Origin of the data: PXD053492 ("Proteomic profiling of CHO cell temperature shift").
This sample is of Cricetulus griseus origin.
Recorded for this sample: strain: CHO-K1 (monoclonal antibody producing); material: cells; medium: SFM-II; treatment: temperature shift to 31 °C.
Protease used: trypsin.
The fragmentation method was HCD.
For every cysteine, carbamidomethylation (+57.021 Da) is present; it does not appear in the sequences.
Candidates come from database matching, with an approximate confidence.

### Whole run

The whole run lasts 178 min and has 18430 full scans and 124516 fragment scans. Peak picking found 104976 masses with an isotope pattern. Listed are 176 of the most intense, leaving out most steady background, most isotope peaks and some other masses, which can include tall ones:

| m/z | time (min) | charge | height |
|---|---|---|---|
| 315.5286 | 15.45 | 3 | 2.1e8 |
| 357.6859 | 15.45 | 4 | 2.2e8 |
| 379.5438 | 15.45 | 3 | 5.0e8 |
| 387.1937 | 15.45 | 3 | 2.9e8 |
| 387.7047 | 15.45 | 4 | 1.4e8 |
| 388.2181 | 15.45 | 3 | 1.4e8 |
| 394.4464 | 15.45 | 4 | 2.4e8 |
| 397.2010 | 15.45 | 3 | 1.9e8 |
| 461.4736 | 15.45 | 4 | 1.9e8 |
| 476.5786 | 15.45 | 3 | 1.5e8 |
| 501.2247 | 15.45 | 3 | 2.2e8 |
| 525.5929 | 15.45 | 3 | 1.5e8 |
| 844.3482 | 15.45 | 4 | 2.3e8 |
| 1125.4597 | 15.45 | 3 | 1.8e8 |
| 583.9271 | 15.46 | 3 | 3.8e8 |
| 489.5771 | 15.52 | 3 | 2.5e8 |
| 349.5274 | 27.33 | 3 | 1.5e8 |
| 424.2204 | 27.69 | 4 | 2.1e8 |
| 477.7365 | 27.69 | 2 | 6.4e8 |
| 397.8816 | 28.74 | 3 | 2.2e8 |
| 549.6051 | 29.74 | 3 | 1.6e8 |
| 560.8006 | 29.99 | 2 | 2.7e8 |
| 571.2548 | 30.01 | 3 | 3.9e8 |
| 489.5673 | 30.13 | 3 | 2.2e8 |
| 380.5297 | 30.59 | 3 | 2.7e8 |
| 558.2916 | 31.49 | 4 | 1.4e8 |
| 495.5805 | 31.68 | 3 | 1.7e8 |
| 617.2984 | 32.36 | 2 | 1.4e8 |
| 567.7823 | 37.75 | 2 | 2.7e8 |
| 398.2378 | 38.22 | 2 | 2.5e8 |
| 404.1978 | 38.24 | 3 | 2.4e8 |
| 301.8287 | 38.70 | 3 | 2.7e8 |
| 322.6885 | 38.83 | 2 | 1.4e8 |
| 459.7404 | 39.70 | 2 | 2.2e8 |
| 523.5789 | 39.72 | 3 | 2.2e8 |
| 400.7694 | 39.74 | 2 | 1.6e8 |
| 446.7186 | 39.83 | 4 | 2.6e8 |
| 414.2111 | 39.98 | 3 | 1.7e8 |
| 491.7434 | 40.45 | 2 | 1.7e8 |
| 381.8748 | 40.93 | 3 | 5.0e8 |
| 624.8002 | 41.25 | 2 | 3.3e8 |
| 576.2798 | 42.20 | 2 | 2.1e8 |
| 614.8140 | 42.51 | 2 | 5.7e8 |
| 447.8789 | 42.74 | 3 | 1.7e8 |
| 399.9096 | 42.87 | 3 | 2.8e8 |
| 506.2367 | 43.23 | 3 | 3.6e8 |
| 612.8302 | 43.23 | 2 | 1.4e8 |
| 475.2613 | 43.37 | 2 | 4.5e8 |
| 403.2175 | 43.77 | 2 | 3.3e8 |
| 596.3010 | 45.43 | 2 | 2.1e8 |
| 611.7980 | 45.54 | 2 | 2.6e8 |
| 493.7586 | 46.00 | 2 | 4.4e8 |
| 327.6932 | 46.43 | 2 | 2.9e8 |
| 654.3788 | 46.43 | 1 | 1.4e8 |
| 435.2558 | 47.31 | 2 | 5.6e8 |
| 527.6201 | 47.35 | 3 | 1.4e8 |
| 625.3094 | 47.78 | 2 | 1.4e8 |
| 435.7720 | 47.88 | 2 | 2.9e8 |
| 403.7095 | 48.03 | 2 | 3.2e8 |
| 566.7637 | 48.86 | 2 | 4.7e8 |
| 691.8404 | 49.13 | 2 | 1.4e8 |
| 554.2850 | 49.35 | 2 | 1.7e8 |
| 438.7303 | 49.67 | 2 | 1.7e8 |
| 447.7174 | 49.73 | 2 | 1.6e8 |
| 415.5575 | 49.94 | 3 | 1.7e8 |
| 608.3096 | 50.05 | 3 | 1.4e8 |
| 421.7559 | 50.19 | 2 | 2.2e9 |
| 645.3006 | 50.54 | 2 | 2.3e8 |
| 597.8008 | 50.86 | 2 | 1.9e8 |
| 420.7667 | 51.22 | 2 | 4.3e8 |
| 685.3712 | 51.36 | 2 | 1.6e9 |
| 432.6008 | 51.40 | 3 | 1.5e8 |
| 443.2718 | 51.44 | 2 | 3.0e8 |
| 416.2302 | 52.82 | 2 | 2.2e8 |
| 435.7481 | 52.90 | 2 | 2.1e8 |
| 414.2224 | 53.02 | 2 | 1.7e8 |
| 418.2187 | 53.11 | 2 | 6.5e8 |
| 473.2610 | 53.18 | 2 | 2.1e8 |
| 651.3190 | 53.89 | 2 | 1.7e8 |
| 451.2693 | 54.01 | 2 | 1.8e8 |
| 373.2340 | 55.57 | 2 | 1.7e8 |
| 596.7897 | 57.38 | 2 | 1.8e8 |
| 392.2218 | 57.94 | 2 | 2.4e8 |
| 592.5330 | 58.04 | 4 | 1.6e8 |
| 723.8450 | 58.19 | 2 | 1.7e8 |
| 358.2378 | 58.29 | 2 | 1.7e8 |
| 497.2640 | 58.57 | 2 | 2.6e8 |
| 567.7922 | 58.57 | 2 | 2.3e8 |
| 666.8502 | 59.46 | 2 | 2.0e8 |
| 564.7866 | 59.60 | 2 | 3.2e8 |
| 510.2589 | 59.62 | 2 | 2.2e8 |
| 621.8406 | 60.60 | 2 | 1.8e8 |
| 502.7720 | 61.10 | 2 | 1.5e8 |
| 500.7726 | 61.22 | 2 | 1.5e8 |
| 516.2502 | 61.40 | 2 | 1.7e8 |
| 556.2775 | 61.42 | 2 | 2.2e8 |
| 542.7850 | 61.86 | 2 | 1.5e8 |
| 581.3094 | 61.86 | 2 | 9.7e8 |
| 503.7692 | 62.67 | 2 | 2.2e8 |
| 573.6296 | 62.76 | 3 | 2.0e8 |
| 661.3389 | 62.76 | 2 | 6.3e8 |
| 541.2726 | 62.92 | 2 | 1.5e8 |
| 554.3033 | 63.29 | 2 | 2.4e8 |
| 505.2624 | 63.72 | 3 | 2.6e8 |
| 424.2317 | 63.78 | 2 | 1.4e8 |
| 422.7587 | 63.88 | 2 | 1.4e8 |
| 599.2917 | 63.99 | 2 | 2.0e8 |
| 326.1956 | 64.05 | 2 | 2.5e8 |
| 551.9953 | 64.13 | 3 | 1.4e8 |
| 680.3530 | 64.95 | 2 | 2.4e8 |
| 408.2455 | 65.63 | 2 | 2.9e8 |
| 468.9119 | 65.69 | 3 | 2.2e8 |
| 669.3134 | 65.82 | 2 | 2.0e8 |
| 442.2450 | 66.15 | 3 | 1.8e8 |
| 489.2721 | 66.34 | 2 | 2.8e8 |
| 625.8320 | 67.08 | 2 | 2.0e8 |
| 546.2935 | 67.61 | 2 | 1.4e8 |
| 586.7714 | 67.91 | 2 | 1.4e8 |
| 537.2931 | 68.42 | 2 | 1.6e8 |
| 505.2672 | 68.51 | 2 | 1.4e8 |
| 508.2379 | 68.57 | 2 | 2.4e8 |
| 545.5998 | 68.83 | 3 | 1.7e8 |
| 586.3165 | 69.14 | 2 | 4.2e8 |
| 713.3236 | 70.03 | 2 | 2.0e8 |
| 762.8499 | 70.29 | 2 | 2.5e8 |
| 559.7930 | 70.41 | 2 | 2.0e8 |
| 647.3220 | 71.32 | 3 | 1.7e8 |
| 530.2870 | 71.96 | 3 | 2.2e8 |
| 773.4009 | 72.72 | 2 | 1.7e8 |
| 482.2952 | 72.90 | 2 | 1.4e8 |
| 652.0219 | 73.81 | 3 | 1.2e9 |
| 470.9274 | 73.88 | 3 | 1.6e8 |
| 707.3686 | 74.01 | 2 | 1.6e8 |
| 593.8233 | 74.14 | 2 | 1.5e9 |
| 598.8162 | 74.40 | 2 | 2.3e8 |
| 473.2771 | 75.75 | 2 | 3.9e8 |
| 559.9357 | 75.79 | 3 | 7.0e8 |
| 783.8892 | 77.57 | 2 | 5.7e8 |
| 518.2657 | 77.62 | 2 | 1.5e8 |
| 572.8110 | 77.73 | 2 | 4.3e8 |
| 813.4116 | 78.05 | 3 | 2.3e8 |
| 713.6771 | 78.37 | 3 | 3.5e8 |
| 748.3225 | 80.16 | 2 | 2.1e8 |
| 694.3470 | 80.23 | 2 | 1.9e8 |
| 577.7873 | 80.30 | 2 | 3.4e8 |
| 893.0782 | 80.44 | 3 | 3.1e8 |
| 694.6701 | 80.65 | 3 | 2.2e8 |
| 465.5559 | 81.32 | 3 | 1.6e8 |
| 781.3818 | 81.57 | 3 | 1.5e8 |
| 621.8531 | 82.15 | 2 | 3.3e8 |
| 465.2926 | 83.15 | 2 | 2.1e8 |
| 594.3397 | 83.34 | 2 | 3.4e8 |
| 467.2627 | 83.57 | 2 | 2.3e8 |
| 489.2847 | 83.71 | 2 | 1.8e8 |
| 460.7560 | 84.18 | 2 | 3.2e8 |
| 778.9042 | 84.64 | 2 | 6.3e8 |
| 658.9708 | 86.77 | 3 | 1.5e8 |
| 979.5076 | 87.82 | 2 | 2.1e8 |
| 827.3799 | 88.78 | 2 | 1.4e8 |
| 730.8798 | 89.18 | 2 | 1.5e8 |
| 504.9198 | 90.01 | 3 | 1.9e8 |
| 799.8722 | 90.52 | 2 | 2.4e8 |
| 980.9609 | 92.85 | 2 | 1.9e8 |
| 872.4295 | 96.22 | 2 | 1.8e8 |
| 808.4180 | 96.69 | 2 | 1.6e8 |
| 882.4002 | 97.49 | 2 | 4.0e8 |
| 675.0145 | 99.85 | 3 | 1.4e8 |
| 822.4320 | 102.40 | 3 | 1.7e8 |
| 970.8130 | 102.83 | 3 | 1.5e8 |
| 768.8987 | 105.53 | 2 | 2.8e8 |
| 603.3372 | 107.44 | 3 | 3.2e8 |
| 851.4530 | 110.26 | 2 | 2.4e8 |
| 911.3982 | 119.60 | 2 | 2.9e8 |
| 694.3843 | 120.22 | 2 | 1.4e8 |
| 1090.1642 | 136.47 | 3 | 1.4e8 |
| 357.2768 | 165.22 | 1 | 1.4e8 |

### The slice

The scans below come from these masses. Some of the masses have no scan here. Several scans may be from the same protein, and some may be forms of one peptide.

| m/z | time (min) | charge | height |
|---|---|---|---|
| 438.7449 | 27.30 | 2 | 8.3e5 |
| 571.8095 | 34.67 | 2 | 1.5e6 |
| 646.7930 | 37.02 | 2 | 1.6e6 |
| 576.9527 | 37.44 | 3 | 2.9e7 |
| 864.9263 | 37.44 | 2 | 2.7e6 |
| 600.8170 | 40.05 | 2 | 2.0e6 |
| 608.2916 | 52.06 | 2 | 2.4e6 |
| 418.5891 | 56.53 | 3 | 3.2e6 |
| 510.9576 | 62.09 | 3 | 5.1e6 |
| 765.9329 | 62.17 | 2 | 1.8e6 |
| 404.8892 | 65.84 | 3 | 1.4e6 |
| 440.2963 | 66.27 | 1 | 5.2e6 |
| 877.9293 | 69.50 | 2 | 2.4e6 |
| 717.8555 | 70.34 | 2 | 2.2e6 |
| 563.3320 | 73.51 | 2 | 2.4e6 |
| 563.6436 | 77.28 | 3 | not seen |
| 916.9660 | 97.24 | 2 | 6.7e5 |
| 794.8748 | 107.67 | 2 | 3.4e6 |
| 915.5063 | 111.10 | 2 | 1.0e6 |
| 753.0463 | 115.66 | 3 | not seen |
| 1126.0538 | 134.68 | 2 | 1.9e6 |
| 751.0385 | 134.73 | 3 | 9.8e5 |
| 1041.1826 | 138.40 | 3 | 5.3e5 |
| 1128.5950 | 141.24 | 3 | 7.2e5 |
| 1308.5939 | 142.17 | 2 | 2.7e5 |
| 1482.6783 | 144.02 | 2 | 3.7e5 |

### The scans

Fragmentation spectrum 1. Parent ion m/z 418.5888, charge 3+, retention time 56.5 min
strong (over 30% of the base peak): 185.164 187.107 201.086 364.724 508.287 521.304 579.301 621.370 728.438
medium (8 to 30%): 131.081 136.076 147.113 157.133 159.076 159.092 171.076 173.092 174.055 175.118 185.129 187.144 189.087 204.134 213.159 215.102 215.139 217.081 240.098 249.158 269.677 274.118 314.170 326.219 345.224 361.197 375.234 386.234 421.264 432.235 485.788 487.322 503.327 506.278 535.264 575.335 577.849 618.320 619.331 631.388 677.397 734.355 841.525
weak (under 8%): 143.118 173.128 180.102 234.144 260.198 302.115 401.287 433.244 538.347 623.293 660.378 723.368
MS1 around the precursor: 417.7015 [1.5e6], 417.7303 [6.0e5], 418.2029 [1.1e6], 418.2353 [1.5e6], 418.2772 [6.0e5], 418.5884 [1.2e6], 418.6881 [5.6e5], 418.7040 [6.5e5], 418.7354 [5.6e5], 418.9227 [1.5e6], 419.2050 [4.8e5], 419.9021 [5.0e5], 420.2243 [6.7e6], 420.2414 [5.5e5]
Annotated peaks: 147.113 = y1 | 503.327 = y4 | 631.388 = y5 | 728.438 = y6 | 364.724 = y6++ | 841.525 = y7 | 421.264 = y7++ | 485.788 = y8++ | 521.304 = y9++ | 577.849 = y10++ | 213.159 = b2 | 185.164 = a2 | 314.170 = internal-LAE
Shortlist:
1. VLAELPQSLRK [0.99]

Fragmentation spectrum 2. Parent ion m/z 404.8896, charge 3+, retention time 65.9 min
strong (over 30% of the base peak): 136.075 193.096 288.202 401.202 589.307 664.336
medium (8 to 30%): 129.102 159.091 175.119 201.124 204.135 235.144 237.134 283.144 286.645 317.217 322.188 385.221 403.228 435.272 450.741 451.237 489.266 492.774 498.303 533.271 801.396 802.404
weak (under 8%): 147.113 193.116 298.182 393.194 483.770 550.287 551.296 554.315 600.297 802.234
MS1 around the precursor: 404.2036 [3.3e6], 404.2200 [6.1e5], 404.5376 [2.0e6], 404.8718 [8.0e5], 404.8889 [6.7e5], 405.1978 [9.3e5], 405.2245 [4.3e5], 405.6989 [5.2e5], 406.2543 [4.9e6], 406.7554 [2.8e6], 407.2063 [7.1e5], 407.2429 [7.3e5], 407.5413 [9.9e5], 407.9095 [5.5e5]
Annotated peaks: none
Shortlist: unidentified

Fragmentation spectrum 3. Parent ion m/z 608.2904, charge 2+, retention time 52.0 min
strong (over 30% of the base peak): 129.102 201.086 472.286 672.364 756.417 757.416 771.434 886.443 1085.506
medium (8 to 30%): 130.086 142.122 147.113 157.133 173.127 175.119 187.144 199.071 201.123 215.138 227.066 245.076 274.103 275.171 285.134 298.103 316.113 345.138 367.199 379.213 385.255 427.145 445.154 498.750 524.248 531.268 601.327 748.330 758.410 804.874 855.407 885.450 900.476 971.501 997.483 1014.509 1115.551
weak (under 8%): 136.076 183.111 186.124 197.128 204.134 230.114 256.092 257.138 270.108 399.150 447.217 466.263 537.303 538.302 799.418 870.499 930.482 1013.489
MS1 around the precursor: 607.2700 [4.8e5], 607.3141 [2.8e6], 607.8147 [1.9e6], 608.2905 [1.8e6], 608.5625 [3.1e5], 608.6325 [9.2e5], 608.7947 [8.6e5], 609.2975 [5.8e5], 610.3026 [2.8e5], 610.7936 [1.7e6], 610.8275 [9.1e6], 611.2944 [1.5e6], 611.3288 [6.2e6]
Annotated peaks: 175.119 = y1 | 385.255 = y3 | 472.286 = y4 | 601.327 = y5 | 672.364 = y6 | 771.434 = y7 | 900.476 = y8 | 245.076 = b2 | 316.113 = b3 | 445.154 = b4 | 227.066 = b2-H2O | 298.103 = b3-H2O | 427.145 = b4-H2O
Shortlist:
1. EDAEVAESPLR [0.99]

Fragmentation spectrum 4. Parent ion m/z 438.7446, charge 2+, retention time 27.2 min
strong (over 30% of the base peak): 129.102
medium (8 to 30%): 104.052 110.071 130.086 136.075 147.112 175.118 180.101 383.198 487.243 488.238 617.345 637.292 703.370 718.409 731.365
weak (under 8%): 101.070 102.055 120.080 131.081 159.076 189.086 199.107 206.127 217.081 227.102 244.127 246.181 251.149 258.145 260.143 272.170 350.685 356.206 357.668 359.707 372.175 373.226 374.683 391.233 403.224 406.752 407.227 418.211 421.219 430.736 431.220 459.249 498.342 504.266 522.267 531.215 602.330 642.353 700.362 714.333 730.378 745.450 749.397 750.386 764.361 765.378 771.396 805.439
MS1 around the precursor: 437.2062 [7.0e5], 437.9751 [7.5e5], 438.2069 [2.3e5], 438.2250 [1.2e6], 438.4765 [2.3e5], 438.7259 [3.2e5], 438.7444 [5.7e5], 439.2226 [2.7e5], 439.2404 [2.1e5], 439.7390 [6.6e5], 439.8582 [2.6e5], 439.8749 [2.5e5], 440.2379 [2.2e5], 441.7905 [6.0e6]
Annotated peaks: 147.112 = y1 | 246.181 = y2 | 504.266 = y4 | 617.345 = y5 | 745.450 = y6 | 260.143 = b2 | 373.226 = b3 | 730.378 = b6 | 129.102 = y1-H2O | 130.086 = y1-NH3 | 487.243 = y4-NH3 | 244.127 = y4-NH3++ | 372.175 = internal-IEE | 102.055 = imm(E) | 104.052 = imm(M)
Shortlist:
1. MKIEEVK [0.60]
2. anything else [0.40]

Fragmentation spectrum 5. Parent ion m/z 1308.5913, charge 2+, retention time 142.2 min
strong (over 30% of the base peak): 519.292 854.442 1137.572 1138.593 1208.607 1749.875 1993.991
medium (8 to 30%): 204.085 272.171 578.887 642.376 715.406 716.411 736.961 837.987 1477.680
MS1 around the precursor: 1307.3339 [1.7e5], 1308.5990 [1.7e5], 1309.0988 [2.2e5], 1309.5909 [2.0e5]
Annotated peaks: 272.171 = y2 | 642.376 = y5 | 854.442 = y7 | 1137.572 = y9 | 1208.607 = y10 | 1749.875 = y15 | 1993.991 = y17
Shortlist:
1. DGFGMDPFPDDLTAPWPDWALPR [0.90]

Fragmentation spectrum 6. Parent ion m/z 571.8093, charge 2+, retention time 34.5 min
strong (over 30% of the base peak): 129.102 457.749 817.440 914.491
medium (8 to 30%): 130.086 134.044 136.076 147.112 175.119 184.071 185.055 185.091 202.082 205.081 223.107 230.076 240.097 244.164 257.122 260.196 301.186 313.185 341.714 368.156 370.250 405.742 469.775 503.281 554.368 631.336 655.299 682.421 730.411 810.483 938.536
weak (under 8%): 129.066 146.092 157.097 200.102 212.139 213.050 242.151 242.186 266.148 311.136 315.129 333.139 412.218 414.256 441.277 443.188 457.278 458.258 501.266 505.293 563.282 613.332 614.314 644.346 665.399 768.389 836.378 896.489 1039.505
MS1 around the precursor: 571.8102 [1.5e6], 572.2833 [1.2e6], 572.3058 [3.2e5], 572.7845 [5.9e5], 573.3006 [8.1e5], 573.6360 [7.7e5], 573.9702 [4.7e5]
Annotated peaks: 134.044 = y1 | 205.081 = y2 | 333.139 = y3 | 242.186 = b2 | 370.250 = b3 | 441.277 = b4 | 554.368 = b5 | 682.421 = b6 | 341.714 = b6++ | 810.483 = b7 | 405.742 = b7++ | 938.536 = b8 | 469.775 = b8++ | 505.293 = b9++ | 315.129 = y3-H2O | 443.188 = y4-H2O | 665.399 = b6-NH3 | 313.185 = internal-IQA
Shortlist:
1. KIQALQQQAD [0.99]

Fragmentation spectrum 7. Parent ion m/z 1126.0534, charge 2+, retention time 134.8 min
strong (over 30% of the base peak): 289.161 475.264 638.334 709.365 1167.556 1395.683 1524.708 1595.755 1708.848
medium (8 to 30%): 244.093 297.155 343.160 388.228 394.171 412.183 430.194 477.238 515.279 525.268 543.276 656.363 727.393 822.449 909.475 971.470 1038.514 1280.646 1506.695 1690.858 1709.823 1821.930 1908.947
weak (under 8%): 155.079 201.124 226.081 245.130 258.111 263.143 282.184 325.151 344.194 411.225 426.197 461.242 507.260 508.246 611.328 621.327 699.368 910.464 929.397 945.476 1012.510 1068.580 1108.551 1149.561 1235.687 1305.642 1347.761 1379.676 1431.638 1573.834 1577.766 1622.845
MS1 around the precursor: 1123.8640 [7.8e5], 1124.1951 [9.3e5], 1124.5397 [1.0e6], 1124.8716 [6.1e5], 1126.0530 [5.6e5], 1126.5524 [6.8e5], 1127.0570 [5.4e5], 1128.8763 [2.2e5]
Annotated peaks: 289.161 = y3 | 388.228 = y4 | 475.264 = y5 | 638.334 = y6 | 709.365 = y7 | 822.449 = y8 | 909.475 = y9 | 1038.514 = y10 | 1167.556 = y11 | 1280.646 = y12 | 1395.683 = y13 | 1524.708 = y14 | 1595.755 = y15 | 1708.848 = y16 | 1821.930 = y17 | 1908.947 = y18 | 244.093 = b2 | 343.160 = b3 | 430.194 = b4 | 543.276 = b5 | 656.363 = b6 | 727.393 = b7 | 971.470 = b9 | 1149.561 = y11-H2O | 1506.695 = y14-H2O | 1577.766 = y15-H2O | 1690.858 = y16-H2O | 226.081 = b2-H2O | 325.151 = b3-H2O | 412.183 = b4-H2O | 525.268 = b5-H2O | 515.279 = a5 | 201.124 = internal-SL
Shortlist:
1. ENVSLLAEDLEESLAYSVGGR [0.99]

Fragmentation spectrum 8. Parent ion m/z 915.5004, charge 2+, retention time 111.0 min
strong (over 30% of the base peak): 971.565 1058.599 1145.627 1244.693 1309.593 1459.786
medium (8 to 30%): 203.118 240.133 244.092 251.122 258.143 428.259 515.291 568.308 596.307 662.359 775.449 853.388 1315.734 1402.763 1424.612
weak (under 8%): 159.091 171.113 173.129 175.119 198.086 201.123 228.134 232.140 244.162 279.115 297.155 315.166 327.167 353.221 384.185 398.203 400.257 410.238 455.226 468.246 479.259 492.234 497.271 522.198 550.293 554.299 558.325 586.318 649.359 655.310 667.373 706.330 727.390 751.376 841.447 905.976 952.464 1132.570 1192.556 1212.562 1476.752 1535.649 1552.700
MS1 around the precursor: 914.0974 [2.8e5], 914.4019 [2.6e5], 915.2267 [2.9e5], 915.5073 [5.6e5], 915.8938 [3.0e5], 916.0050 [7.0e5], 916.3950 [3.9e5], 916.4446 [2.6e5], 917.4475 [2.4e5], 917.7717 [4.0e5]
Annotated peaks: 175.119 = y1 | 232.140 = y2 | 428.259 = y4 | 662.359 = y6 | 775.449 = y7 | 971.565 = y9 | 1058.599 = y10 | 1145.627 = y11 | 1244.693 = y12 | 1459.786 = y15 | 171.113 = b2 | 258.143 = b3 | 586.318 = b7 | 1315.734 = b14 | 1402.763 = b15 | 649.359 = y13-H2O++ | 240.133 = b3-H2O | 353.221 = b4-H2O | 410.238 = b5-H2O | 497.271 = b6-H2O | 568.308 = b7-H2O | 667.373 = b8-H2O | 841.447 = b10-H2O | 558.325 = a7 | 173.129 = internal-LS-CO | 201.123 = internal-LS | 315.166 = internal-GSAV
Shortlist:
1. GLSLGSAVSSPVLFSPVGR [0.90]
Probably co-isolated: FMQDPMEVFVDDETK, charge 2, m/z 915.90; its peaks: 279.115 = b2 | 522.198 = b4 | 853.388 = y7 | 952.464 = y8 | 1309.593 = y11 | 1424.612 = y12

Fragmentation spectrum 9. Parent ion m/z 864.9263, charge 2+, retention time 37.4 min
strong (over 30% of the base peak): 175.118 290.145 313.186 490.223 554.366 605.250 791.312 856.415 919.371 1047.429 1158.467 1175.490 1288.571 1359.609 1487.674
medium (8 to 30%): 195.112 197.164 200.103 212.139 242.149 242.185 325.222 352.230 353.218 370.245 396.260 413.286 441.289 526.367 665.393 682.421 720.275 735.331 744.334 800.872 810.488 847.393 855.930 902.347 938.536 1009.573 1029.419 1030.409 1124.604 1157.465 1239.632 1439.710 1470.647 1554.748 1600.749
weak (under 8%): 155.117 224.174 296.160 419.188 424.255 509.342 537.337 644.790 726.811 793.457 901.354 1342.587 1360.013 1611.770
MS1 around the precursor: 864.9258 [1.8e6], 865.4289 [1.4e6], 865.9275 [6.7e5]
Against scan 6, the neutral mass is about 586.23 Da heavier. Shared peaks include scan 6's b2, b3, b5, b6, b7 and b8. Moved by the same mass: scan 6's y1 to 720.275 (y6 here), y2 to 791.312 (y7 here), y3 to 919.371 (y8 here).
Annotated peaks: 175.118 = y1 | 290.145 = y2 | 419.188 = y3 | 490.223 = y4 | 605.250 = y5 | 720.275 = y6 | 791.312 = y7 | 919.371 = y8 | 1047.429 = y9 | 1175.490 = y10 | 1288.571 = y11 | 644.790 = y11++ | 1359.609 = y12 | 1487.674 = y13 | 744.334 = y13++ | 1600.749 = y14 | 800.872 = y14++ | 242.185 = b2 | 370.245 = b3 | 554.366 = b5 | 682.421 = b6 | 810.488 = b7 | 938.536 = b8 | 1009.573 = b9 | 1124.604 = b10 | 1239.632 = b11 | 1439.710 = b13 | 1554.748 = b14 | 901.354 = y8-H2O | 902.347 = y8-NH3 | 1029.419 = y9-H2O | 1030.409 = y9-NH3 | 1157.465 = y10-H2O | 1158.467 = y10-NH3 | 1342.587 = y12-NH3 | 1470.647 = y13-NH3 | 735.331 = y13-H2O++ | 224.174 = b2-H2O | 352.230 = b3-H2O | 353.218 = b3-NH3 | 424.255 = b4-NH3 | 537.337 = b5-NH3 | 665.393 = b6-NH3 | 793.457 = b7-NH3 | 526.367 = a5 | 855.930 = p-H2O++ | 856.415 = p-NH3++ | 200.103 = internal-QA | 242.149 = internal-IQ | 313.186 = internal-IQA
Shortlist:
1. KIQALQQQADDAEDR [0.99]

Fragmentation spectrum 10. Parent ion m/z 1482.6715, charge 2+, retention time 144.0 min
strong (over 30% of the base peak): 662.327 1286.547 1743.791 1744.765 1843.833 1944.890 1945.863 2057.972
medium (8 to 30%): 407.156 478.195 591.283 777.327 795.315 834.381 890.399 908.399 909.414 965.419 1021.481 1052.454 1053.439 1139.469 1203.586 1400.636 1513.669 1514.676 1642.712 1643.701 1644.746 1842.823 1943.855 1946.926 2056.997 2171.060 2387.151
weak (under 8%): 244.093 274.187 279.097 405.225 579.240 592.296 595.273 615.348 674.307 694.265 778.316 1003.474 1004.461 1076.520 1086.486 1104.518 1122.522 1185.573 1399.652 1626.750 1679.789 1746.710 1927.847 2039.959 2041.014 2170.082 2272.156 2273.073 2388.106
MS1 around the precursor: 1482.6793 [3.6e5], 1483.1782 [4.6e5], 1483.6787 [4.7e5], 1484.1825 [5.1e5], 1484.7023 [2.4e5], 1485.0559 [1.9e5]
Annotated peaks: 274.187 = y2 | 405.225 = y3 | 591.283 = y5 | 662.327 = y6 | 834.381 = y8 | 965.419 = y9 | 1052.454 = y10 | 1139.469 = y11 | 1286.547 = y12 | 1399.652 = y13 | 1513.669 = y14 | 1642.712 = y15 | 1743.791 = y16 | 1842.823 = y17 | 1943.855 = y18 | 2056.997 = y19 | 2170.082 = y20 | 279.097 = b2 | 407.156 = b3 | 478.195 = b4 | 579.240 = b5 | 694.265 = b6 | 795.315 = b7 | 908.399 = b8 | 1021.481 = b9 | 1122.522 = b10 | 2039.959 = y19-NH3 | 1076.520 = y20-H2O++ | 890.399 = b8-H2O | 1003.474 = b9-H2O | 1004.461 = b9-NH3 | 1104.518 = b10-H2O | 1203.586 = b11-H2O | 244.093 = internal-DQ | 1514.676 = y14 iso1 | 1643.701 = y15 iso1 | 1843.833 = y17 iso1
Shortlist:
1. YDQATDTILTVTENIFSSMGDAGEMVR [0.99]

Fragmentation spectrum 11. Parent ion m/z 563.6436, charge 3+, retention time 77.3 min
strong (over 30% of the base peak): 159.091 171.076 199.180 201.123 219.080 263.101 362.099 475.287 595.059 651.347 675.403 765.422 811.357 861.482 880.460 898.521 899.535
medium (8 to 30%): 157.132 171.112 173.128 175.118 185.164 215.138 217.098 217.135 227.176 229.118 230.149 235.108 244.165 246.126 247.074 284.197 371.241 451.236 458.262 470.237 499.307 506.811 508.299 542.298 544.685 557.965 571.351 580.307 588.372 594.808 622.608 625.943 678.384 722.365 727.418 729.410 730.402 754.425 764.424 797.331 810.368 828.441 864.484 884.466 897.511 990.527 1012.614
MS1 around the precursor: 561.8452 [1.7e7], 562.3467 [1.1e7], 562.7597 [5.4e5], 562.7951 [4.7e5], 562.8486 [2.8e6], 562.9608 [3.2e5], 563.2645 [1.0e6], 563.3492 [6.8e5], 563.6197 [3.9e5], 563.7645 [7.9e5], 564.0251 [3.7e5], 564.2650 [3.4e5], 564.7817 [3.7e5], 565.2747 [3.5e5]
Annotated peaks: 475.287 = y4 | 588.372 = y5 | 675.403 = y6 | 861.482 = y7 | 990.527 = y8 | 230.149 = b2 | 458.262 = b4 | 571.351 = b5 | 828.441 = b7 | 557.965 = p-NH3+++ | 159.091 = imm(W)
Shortlist:
1. TKEVIQEWSLTNIK [0.99]

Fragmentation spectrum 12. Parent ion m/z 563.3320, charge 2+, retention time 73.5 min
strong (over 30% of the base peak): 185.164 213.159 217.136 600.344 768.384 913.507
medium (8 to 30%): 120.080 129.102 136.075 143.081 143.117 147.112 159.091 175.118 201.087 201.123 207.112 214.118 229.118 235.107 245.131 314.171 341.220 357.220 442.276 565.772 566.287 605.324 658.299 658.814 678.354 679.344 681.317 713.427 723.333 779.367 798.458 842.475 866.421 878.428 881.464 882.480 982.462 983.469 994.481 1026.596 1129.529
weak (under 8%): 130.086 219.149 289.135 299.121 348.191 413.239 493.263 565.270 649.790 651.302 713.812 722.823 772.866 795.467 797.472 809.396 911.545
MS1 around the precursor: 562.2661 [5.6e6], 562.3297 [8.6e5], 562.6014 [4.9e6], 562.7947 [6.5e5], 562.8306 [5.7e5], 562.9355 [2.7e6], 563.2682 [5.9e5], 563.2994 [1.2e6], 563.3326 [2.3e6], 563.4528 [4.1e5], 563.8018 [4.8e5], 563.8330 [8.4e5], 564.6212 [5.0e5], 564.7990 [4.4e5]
Compared with scan 1, the neutral mass is about 128.10 Da lighter. Recurring here: scan 1's b2. Shifted by that mass, divided by the ion's charge: that scan's y6 to 600.344 (y5 here), y7 to 713.427 (y6 here), y7++ to 357.220 (y6++ here).
Annotated peaks: 175.118 = y1 | 600.344 = y5 | 713.427 = y6 | 357.220 = y6++ | 842.475 = y7 | 913.507 = y8 | 1026.596 = y9 | 213.159 = b2 | 413.239 = b4 | 185.164 = a2 | 314.171 = internal-LAE
Shortlist:
1. VLAELPQSLR [0.99]

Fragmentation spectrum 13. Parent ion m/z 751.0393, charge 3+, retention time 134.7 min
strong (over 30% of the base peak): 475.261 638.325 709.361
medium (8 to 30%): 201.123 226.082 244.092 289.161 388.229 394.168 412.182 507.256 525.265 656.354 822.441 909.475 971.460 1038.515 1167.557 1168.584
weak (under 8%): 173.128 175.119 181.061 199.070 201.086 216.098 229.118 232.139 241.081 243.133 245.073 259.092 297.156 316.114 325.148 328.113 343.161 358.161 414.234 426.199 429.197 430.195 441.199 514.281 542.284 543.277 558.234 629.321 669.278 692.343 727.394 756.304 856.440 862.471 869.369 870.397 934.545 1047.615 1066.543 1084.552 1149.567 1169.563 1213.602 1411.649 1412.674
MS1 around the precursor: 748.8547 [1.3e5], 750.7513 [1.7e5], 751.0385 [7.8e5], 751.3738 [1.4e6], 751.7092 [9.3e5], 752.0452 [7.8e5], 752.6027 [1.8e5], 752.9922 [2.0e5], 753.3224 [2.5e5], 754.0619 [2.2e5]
The same neutral mass as scan 7, at another charge and at about the same time. Recurring here: scan 7's y4, y5, y6, y7, y8, y9, y10 and y11.
Annotated peaks: 175.119 = y1 | 232.139 = y2 | 289.161 = y3 | 388.229 = y4 | 475.261 = y5 | 638.325 = y6 | 709.361 = y7 | 822.441 = y8 | 909.475 = y9 | 1038.515 = y10 | 1167.557 = y11 | 244.092 = b2 | 343.161 = b3 | 430.195 = b4 | 543.277 = b5 | 656.354 = b6 | 727.394 = b7 | 856.440 = b8 | 971.460 = b9 | 1084.552 = b10 | 1213.602 = b11 | 692.343 = y7-NH3 | 1149.567 = y11-H2O | 226.082 = b2-H2O | 325.148 = b3-H2O | 412.182 = b4-H2O | 525.265 = b5-H2O | 1066.543 = b10-H2O | 1411.649 = b13-H2O | 216.098 = a2 | 173.128 = internal-SL-CO | 201.086 = internal-AE | 201.123 = internal-SL | 229.118 = internal-DL | 241.081 = internal-EE-H2O | 243.133 = internal-LE | 259.092 = internal-EE | 316.114 = internal-AED | 358.161 = internal-EDL | 414.234 = internal-NVSL | 429.197 = internal-LAED
Shortlist:
1. ENVSLLAEDLEESLAYSVGGR [0.99]

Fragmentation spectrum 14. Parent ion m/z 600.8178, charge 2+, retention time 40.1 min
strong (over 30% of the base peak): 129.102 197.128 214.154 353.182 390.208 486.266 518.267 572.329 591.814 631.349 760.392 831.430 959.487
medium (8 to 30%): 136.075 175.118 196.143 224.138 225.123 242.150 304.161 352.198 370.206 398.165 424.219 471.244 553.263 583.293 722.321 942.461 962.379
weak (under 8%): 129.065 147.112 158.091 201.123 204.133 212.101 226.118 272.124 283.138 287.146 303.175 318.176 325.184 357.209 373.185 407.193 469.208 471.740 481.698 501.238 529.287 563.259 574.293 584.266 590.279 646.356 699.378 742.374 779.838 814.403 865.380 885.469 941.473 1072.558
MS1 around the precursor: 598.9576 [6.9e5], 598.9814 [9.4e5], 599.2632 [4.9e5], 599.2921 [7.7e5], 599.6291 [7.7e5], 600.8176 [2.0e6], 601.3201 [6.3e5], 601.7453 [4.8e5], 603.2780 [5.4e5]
Annotated peaks: 175.118 = y1 | 303.175 = y2 | 390.208 = y3 | 518.267 = y4 | 631.349 = y5 | 760.392 = y6 | 831.430 = y7 | 959.487 = y8 | 1072.558 = y9 | 242.150 = b2 | 370.206 = b3 | 158.091 = y1-NH3 | 373.185 = y3-NH3 | 501.238 = y4-NH3 | 742.374 = y6-H2O | 814.403 = y7-NH3 | 941.473 = y8-H2O | 942.461 = y8-NH3 | 471.244 = y8-H2O++ | 471.740 = y8-NH3++ | 224.138 = b2-H2O | 225.123 = b2-NH3 | 352.198 = b3-H2O | 353.182 = b3-NH3 | 424.219 = b4-NH3 | 553.263 = b5-NH3 | 214.154 = a2 | 591.814 = p-H2O++
Shortlist:
1. QLQAELQSQR [0.99]

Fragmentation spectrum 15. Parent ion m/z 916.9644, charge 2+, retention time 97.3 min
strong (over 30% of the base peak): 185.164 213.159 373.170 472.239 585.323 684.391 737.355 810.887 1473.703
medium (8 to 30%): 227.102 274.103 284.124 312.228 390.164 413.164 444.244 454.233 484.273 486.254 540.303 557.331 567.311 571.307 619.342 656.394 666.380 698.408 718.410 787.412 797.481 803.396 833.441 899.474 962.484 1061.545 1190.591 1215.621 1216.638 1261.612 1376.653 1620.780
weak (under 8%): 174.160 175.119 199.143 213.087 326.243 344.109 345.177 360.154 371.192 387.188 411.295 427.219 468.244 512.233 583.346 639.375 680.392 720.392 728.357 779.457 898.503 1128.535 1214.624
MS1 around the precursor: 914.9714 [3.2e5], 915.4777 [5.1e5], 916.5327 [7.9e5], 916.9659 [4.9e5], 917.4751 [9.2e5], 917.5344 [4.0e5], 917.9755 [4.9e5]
Annotated peaks: 619.342 = y6 | 718.410 = y7 | 833.441 = y8 | 962.484 = y9 | 1061.545 = y10 | 1190.591 = y11 | 1261.612 = y12 | 1376.653 = y13 | 1473.703 = y14 | 737.355 = y14++ | 1620.780 = y15 | 810.887 = y15++ | 213.159 = b2 | 728.357 = y14-H2O++ | 185.164 = a2 | 284.124 = internal-PDA | 360.154 = internal-FPD | 413.164 = internal-PDAE | 512.233 = internal-PDAEV
Shortlist:
1. VIFPDAEVEDVTNSGLK [0.99]

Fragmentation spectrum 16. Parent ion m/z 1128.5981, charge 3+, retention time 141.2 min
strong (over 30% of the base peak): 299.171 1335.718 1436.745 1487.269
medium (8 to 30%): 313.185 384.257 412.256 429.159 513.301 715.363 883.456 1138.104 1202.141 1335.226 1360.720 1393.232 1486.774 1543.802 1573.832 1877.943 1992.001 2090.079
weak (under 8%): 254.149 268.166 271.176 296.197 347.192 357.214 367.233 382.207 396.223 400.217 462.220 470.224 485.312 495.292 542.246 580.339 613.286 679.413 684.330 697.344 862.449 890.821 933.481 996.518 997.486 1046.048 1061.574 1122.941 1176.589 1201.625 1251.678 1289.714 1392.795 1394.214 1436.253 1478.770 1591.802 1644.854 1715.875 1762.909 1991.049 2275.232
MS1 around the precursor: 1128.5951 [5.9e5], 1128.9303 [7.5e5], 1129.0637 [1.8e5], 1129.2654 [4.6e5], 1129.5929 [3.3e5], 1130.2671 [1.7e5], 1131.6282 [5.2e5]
Annotated peaks: 347.192 = y3 | 462.220 = y4 | 862.449 = y8 | 933.481 = y9 | 1061.574 = y10 | 1176.589 = y11 | 1289.714 = y12 | 1762.909 = y17 | 1877.943 = y18 | 1991.049 = y19 | 2090.079 = y20 | 1201.625 = y23++ | 1335.226 = y26++ | 1436.253 = y28++ | 1486.774 = y29++ | 299.171 = b4 | 412.256 = b5 | 513.301 = b6 | 715.363 = b8 | 883.456 = b10 | 1644.854 = y16-NH3 | 495.292 = b6-H2O | 697.344 = b8-H2O | 271.176 = a4 | 485.312 = a6 | 1122.941 = p-NH3+++ | 268.166 = internal-PAV | 313.185 = internal-QAI | 357.214 = internal-LDK | 396.223 = internal-PAVQ
Shortlist:
1. GVAALTSDPAVQAIVLDTASDVLDKASSLIDEAK [0.99]

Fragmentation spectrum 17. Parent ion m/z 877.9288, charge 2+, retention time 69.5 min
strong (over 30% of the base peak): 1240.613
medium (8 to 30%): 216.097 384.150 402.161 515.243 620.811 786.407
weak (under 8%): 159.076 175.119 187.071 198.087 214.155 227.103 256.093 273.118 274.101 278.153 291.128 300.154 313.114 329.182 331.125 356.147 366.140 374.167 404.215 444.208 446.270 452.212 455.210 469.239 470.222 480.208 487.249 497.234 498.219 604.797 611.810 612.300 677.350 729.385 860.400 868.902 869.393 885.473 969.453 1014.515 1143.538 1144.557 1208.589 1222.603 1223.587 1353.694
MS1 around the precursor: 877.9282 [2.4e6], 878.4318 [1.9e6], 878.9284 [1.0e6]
Annotated peaks: 175.119 = y1 | 446.270 = y4 | 729.385 = y7 | 786.407 = y8 | 885.473 = y9 | 1014.515 = y10 | 1240.613 = y12 | 620.811 = y12++ | 1353.694 = y13 | 677.350 = y13++ | 187.071 = b2 | 274.101 = b3 | 402.161 = b4 | 515.243 = b5 | 612.300 = b6 | 969.453 = b9 | 1222.603 = y12-H2O | 1223.587 = y12-NH3 | 611.810 = y12-H2O++ | 256.093 = b3-H2O | 384.150 = b4-H2O | 497.234 = b5-H2O | 498.219 = b5-NH3 | 159.076 = a2 | 374.167 = a4 | 487.249 = a5 | 198.087 = internal-SQ-H2O | 216.097 = internal-SQ | 227.103 = internal-PE | 313.114 = internal-DSQ-H2O | 329.182 = internal-SQI | 331.125 = internal-DSQ | 444.208 = internal-DSQI | 455.210 = internal-PEEV
Shortlist:
1. ADSQIPEEVGPGEASLR [0.99]

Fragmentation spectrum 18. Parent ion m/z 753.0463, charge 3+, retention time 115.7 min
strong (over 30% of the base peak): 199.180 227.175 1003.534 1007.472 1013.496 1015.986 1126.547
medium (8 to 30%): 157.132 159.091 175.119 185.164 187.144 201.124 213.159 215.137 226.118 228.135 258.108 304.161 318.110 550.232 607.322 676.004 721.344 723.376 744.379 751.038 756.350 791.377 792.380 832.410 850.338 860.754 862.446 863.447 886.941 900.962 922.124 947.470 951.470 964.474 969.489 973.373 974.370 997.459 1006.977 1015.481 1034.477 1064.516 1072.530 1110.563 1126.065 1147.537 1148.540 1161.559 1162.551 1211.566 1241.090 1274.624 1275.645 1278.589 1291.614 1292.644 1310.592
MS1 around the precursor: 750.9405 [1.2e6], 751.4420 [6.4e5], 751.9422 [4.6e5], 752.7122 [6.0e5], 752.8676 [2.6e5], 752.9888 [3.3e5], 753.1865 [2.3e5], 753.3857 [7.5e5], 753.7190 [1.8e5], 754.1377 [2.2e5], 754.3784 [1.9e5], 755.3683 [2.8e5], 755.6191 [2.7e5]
Annotated peaks: 175.119 = y1 | 304.161 = y2 | 550.232 = y4 | 791.377 = y6 | 1162.551 = y9 | 1275.645 = y10 | 886.941 = y14++ | 951.470 = y15++ | 1015.986 = y16++ | 1072.530 = y17++ | 227.175 = b2 | 1015.481 = y8-H2O | 1006.977 = y16-H2O++ | 1007.472 = y16-NH3++ | 199.180 = a2
Shortlist:
1. LLEEFVNHIQ(+0.98)ELQIMDER [0.55]
2. LLEEFVN(+0.98)HIQELQIMDER [0.15]
3. LLEEFVNHIQELQ(+0.98)IMDER [0.10]
4. anything else [0.20]
The peaks do not settle the modification site.

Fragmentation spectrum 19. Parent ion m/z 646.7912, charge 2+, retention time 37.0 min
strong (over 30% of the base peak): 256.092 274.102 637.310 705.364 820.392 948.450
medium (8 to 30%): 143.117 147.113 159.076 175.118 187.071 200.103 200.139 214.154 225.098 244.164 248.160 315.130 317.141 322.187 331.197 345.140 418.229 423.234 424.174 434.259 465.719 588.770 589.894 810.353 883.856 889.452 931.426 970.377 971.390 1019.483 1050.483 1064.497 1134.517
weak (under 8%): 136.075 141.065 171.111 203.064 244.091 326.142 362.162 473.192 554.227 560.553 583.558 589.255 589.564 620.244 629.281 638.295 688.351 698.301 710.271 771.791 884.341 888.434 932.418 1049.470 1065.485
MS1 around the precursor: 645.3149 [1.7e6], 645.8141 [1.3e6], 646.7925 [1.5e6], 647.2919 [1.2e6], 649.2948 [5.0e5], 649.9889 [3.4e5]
Annotated peaks: 175.118 = y1 | 322.187 = y2 | 423.234 = y3 | 705.364 = y6 | 820.392 = y7 | 948.450 = y8 | 1019.483 = y9 | 1134.517 = y10 | 159.076 = b2 | 274.102 = b3 | 345.140 = b4 | 473.192 = b5 | 971.390 = b10 | 931.426 = y8-NH3 | 465.719 = y8-H2O++ | 141.065 = b2-H2O | 256.092 = b3-H2O | 317.141 = a4 | 187.071 = internal-DA | 200.103 = internal-AQ | 203.064 = internal-SD | 244.091 = internal-QD | 315.130 = internal-DAQ
Shortlist:
1. ASDAQDGPQTFR [0.99]

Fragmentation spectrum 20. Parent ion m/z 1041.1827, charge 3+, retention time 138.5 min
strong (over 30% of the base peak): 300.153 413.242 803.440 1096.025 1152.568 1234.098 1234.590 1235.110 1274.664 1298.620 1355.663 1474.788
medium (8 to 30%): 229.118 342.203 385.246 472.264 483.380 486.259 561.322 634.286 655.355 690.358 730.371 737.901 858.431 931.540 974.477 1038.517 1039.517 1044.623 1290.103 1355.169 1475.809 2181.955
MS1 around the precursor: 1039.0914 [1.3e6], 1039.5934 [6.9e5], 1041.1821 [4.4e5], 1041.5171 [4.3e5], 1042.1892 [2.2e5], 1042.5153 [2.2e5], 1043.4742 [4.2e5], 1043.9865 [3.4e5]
Annotated peaks: 561.322 = y4 | 690.358 = y5 | 803.440 = y6 | 931.540 = y7 | 1044.623 = y8 | 1274.664 = y10 | 1474.788 = y12 | 737.901 = y12++ | 1038.517 = y17++ | 1096.025 = y18++ | 1152.568 = y19++ | 1234.098 = y20++ | 1298.620 = y21++ | 1355.169 = y22++ | 300.153 = b3 | 413.242 = b4 | 655.355 = b6 | 1290.103 = y21-NH3++ | 385.246 = a4 | 229.118 = internal-LD | 342.203 = internal-LDL | 1234.590 = y20++ iso1 | 1355.663 = y22++ iso1
Shortlist:
1. ALDLLEYIDEEEDVSIDDLKLEILCR [0.99]

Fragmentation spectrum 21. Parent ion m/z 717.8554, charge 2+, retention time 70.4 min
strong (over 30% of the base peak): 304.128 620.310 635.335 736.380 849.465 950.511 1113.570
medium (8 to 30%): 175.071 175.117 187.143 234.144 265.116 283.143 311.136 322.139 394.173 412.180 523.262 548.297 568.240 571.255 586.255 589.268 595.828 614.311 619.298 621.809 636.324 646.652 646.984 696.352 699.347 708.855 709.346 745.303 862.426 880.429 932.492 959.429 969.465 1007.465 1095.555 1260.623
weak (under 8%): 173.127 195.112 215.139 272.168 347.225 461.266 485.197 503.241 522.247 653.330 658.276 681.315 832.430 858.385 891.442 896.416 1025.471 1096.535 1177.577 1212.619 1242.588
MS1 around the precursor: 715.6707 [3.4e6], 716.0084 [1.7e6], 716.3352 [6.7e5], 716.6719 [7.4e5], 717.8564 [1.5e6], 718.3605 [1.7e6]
Annotated peaks: 234.144 = y2 | 347.225 = y3 | 461.266 = y4 | 548.297 = y5 | 635.335 = y6 | 736.380 = y7 | 849.465 = y8 | 950.511 = y9 | 1113.570 = y10 | 1260.623 = y11 | 175.071 = b2 | 322.139 = b3 | 485.197 = b4 | 586.255 = b5 | 699.347 = b6 | 832.430 = y8-NH3 | 932.492 = y9-H2O | 1095.555 = y10-H2O | 1096.535 = y10-NH3 | 304.128 = b3-H2O | 568.240 = b5-H2O | 681.315 = b6-H2O | 708.855 = p-H2O++ | 709.346 = p-NH3++ | 187.143 = internal-TL-CO | 215.139 = internal-TL | 265.116 = internal-YT | 283.143 = internal-FY-CO | 311.136 = internal-FY
Shortlist:
1. SSFYTLTSSNISK [0.99]

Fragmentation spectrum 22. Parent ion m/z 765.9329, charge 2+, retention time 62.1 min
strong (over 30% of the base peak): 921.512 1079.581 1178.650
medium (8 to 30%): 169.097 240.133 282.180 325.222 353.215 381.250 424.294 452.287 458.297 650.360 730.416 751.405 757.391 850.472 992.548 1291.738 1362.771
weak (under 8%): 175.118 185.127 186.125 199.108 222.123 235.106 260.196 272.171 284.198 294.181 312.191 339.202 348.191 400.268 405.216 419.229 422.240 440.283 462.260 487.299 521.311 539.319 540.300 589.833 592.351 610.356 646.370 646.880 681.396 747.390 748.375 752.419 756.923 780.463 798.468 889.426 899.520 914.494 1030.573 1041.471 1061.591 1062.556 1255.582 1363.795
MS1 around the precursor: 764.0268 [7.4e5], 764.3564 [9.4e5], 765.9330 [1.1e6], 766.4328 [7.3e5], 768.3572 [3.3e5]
Annotated peaks: 175.118 = y1 | 272.171 = y2 | 400.268 = y3 | 487.299 = y4 | 650.360 = y5 | 751.405 = y6 | 850.472 = y7 | 921.512 = y8 | 992.548 = y9 | 1079.581 = y10 | 540.300 = y10++ | 1178.650 = y11 | 589.833 = y11++ | 1291.738 = y12 | 646.370 = y12++ | 1362.771 = y13 | 730.416 = y14++ | 169.097 = b2 | 240.133 = b3 | 353.215 = b4 | 452.287 = b5 | 539.319 = b6 | 610.356 = b7 | 681.396 = b8 | 780.463 = b9 | 1062.556 = y10-NH3 | 222.123 = b3-H2O | 521.311 = b6-H2O | 592.351 = b7-H2O | 325.222 = a4 | 424.294 = a5 | 756.923 = p-H2O++ | 185.127 = internal-AL | 282.180 = internal-PAL | 284.198 = internal-ALV | 381.250 = internal-PALV
Shortlist:
1. APALVSAAVTYSKPR [0.99]

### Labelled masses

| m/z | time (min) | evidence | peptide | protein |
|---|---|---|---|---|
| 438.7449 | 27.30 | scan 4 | MKIEEVK (uncertain) | - |
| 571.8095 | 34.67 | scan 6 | KIQALQQQAD | Tpm4 |
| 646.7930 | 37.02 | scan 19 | ASDAQDGPQTFR | Ccdc115 |
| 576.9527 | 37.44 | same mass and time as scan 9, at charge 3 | KIQALQQQADDAEDR | Tpm4 |
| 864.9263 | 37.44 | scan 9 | KIQALQQQADDAEDR | Tpm4 |
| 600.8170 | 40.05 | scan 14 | QLQAELQSQR | Rai14 |
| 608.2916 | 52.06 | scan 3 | EDAEVAESPLR | Nup88 |
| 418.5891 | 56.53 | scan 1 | VLAELPQSLRK | Rab34 |
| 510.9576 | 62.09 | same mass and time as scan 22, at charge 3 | APALVSAAVTYSKPR | a variant or close relative of Histone-lysine N-methyltransferase 2A (A0A061I640) |
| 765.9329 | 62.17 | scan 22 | APALVSAAVTYSKPR | a variant or close relative of Histone-lysine N-methyltransferase 2A (A0A061I640) |
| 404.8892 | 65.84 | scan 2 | unlabelled | - |
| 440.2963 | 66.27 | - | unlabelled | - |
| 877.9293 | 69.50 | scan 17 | ADSQIPEEVGPGEASLR | Ccdc115 |
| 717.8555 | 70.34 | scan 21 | SSFYTLTSSNISK | Nup133 |
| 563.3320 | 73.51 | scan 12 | VLAELPQSLR | Rab34 |
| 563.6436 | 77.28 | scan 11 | TKEVIQEWSLTNIK | Tln1 |
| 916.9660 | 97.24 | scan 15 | VIFPDAEVEDVTNSGLK | Cdk5rap1 |
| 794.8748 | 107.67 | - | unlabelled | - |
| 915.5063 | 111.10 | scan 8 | GLSLGSAVSSPVLFSPVGR | Nup133 |
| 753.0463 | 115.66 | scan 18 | LLEEFVNHIQ(+0.98)ELQIMDER (uncertain) | Exoc5, if the peptide is right |
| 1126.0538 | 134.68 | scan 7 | ENVSLLAEDLEESLAYSVGGR | Nup133 |
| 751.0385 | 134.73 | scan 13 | ENVSLLAEDLEESLAYSVGGR | Nup133 |
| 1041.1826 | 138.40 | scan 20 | ALDLLEYIDEEEDVSIDDLKLEILCR | Nup133 |
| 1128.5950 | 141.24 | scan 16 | GVAALTSDPAVQAIVLDTASDVLDKASSLIDEAK | Tln1 |
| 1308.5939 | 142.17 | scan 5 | DGFGMDPFPDDLTAPWPDWALPR | Hspb8 |
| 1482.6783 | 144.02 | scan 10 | YDQATDTILTVTENIFSSMGDAGEMVR | Tln1 |

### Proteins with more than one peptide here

- Scans 1 and 12: 2 peptides of Ras-related protein Rab-34 (Rab34, A0A9J7K0Q7). These scans cover residues 12-22 of its 260 residues.
- Scans 6 and 9: 2 peptides of Tropomyosin 4 (Tpm4, A0A8C2QIX5). These scans cover residues 13-27 of its 248 residues.
- Scans 7, 8, 13, 20 and 21: 4 peptides of Nuclear pore complex protein Nup133 (Nup133, A0A8C2MEZ6). These scans cover residues 35-53, 283-295, 476-496 and 1050-1075 of its 1155 residues.
- Scans 10, 11 and 16: 3 peptides of Talin 1 (Tln1, A0A8C2MVT2). These scans cover residues 344-357, 798-824 and 1137-1170 of its 2541 residues.
- Scans 17 and 19: 2 peptides of Vacuolar ATPase assembly protein VMA22 (Ccdc115, G3HXE0). These scans cover residues 71-82 and 86-102 of its 180 residues.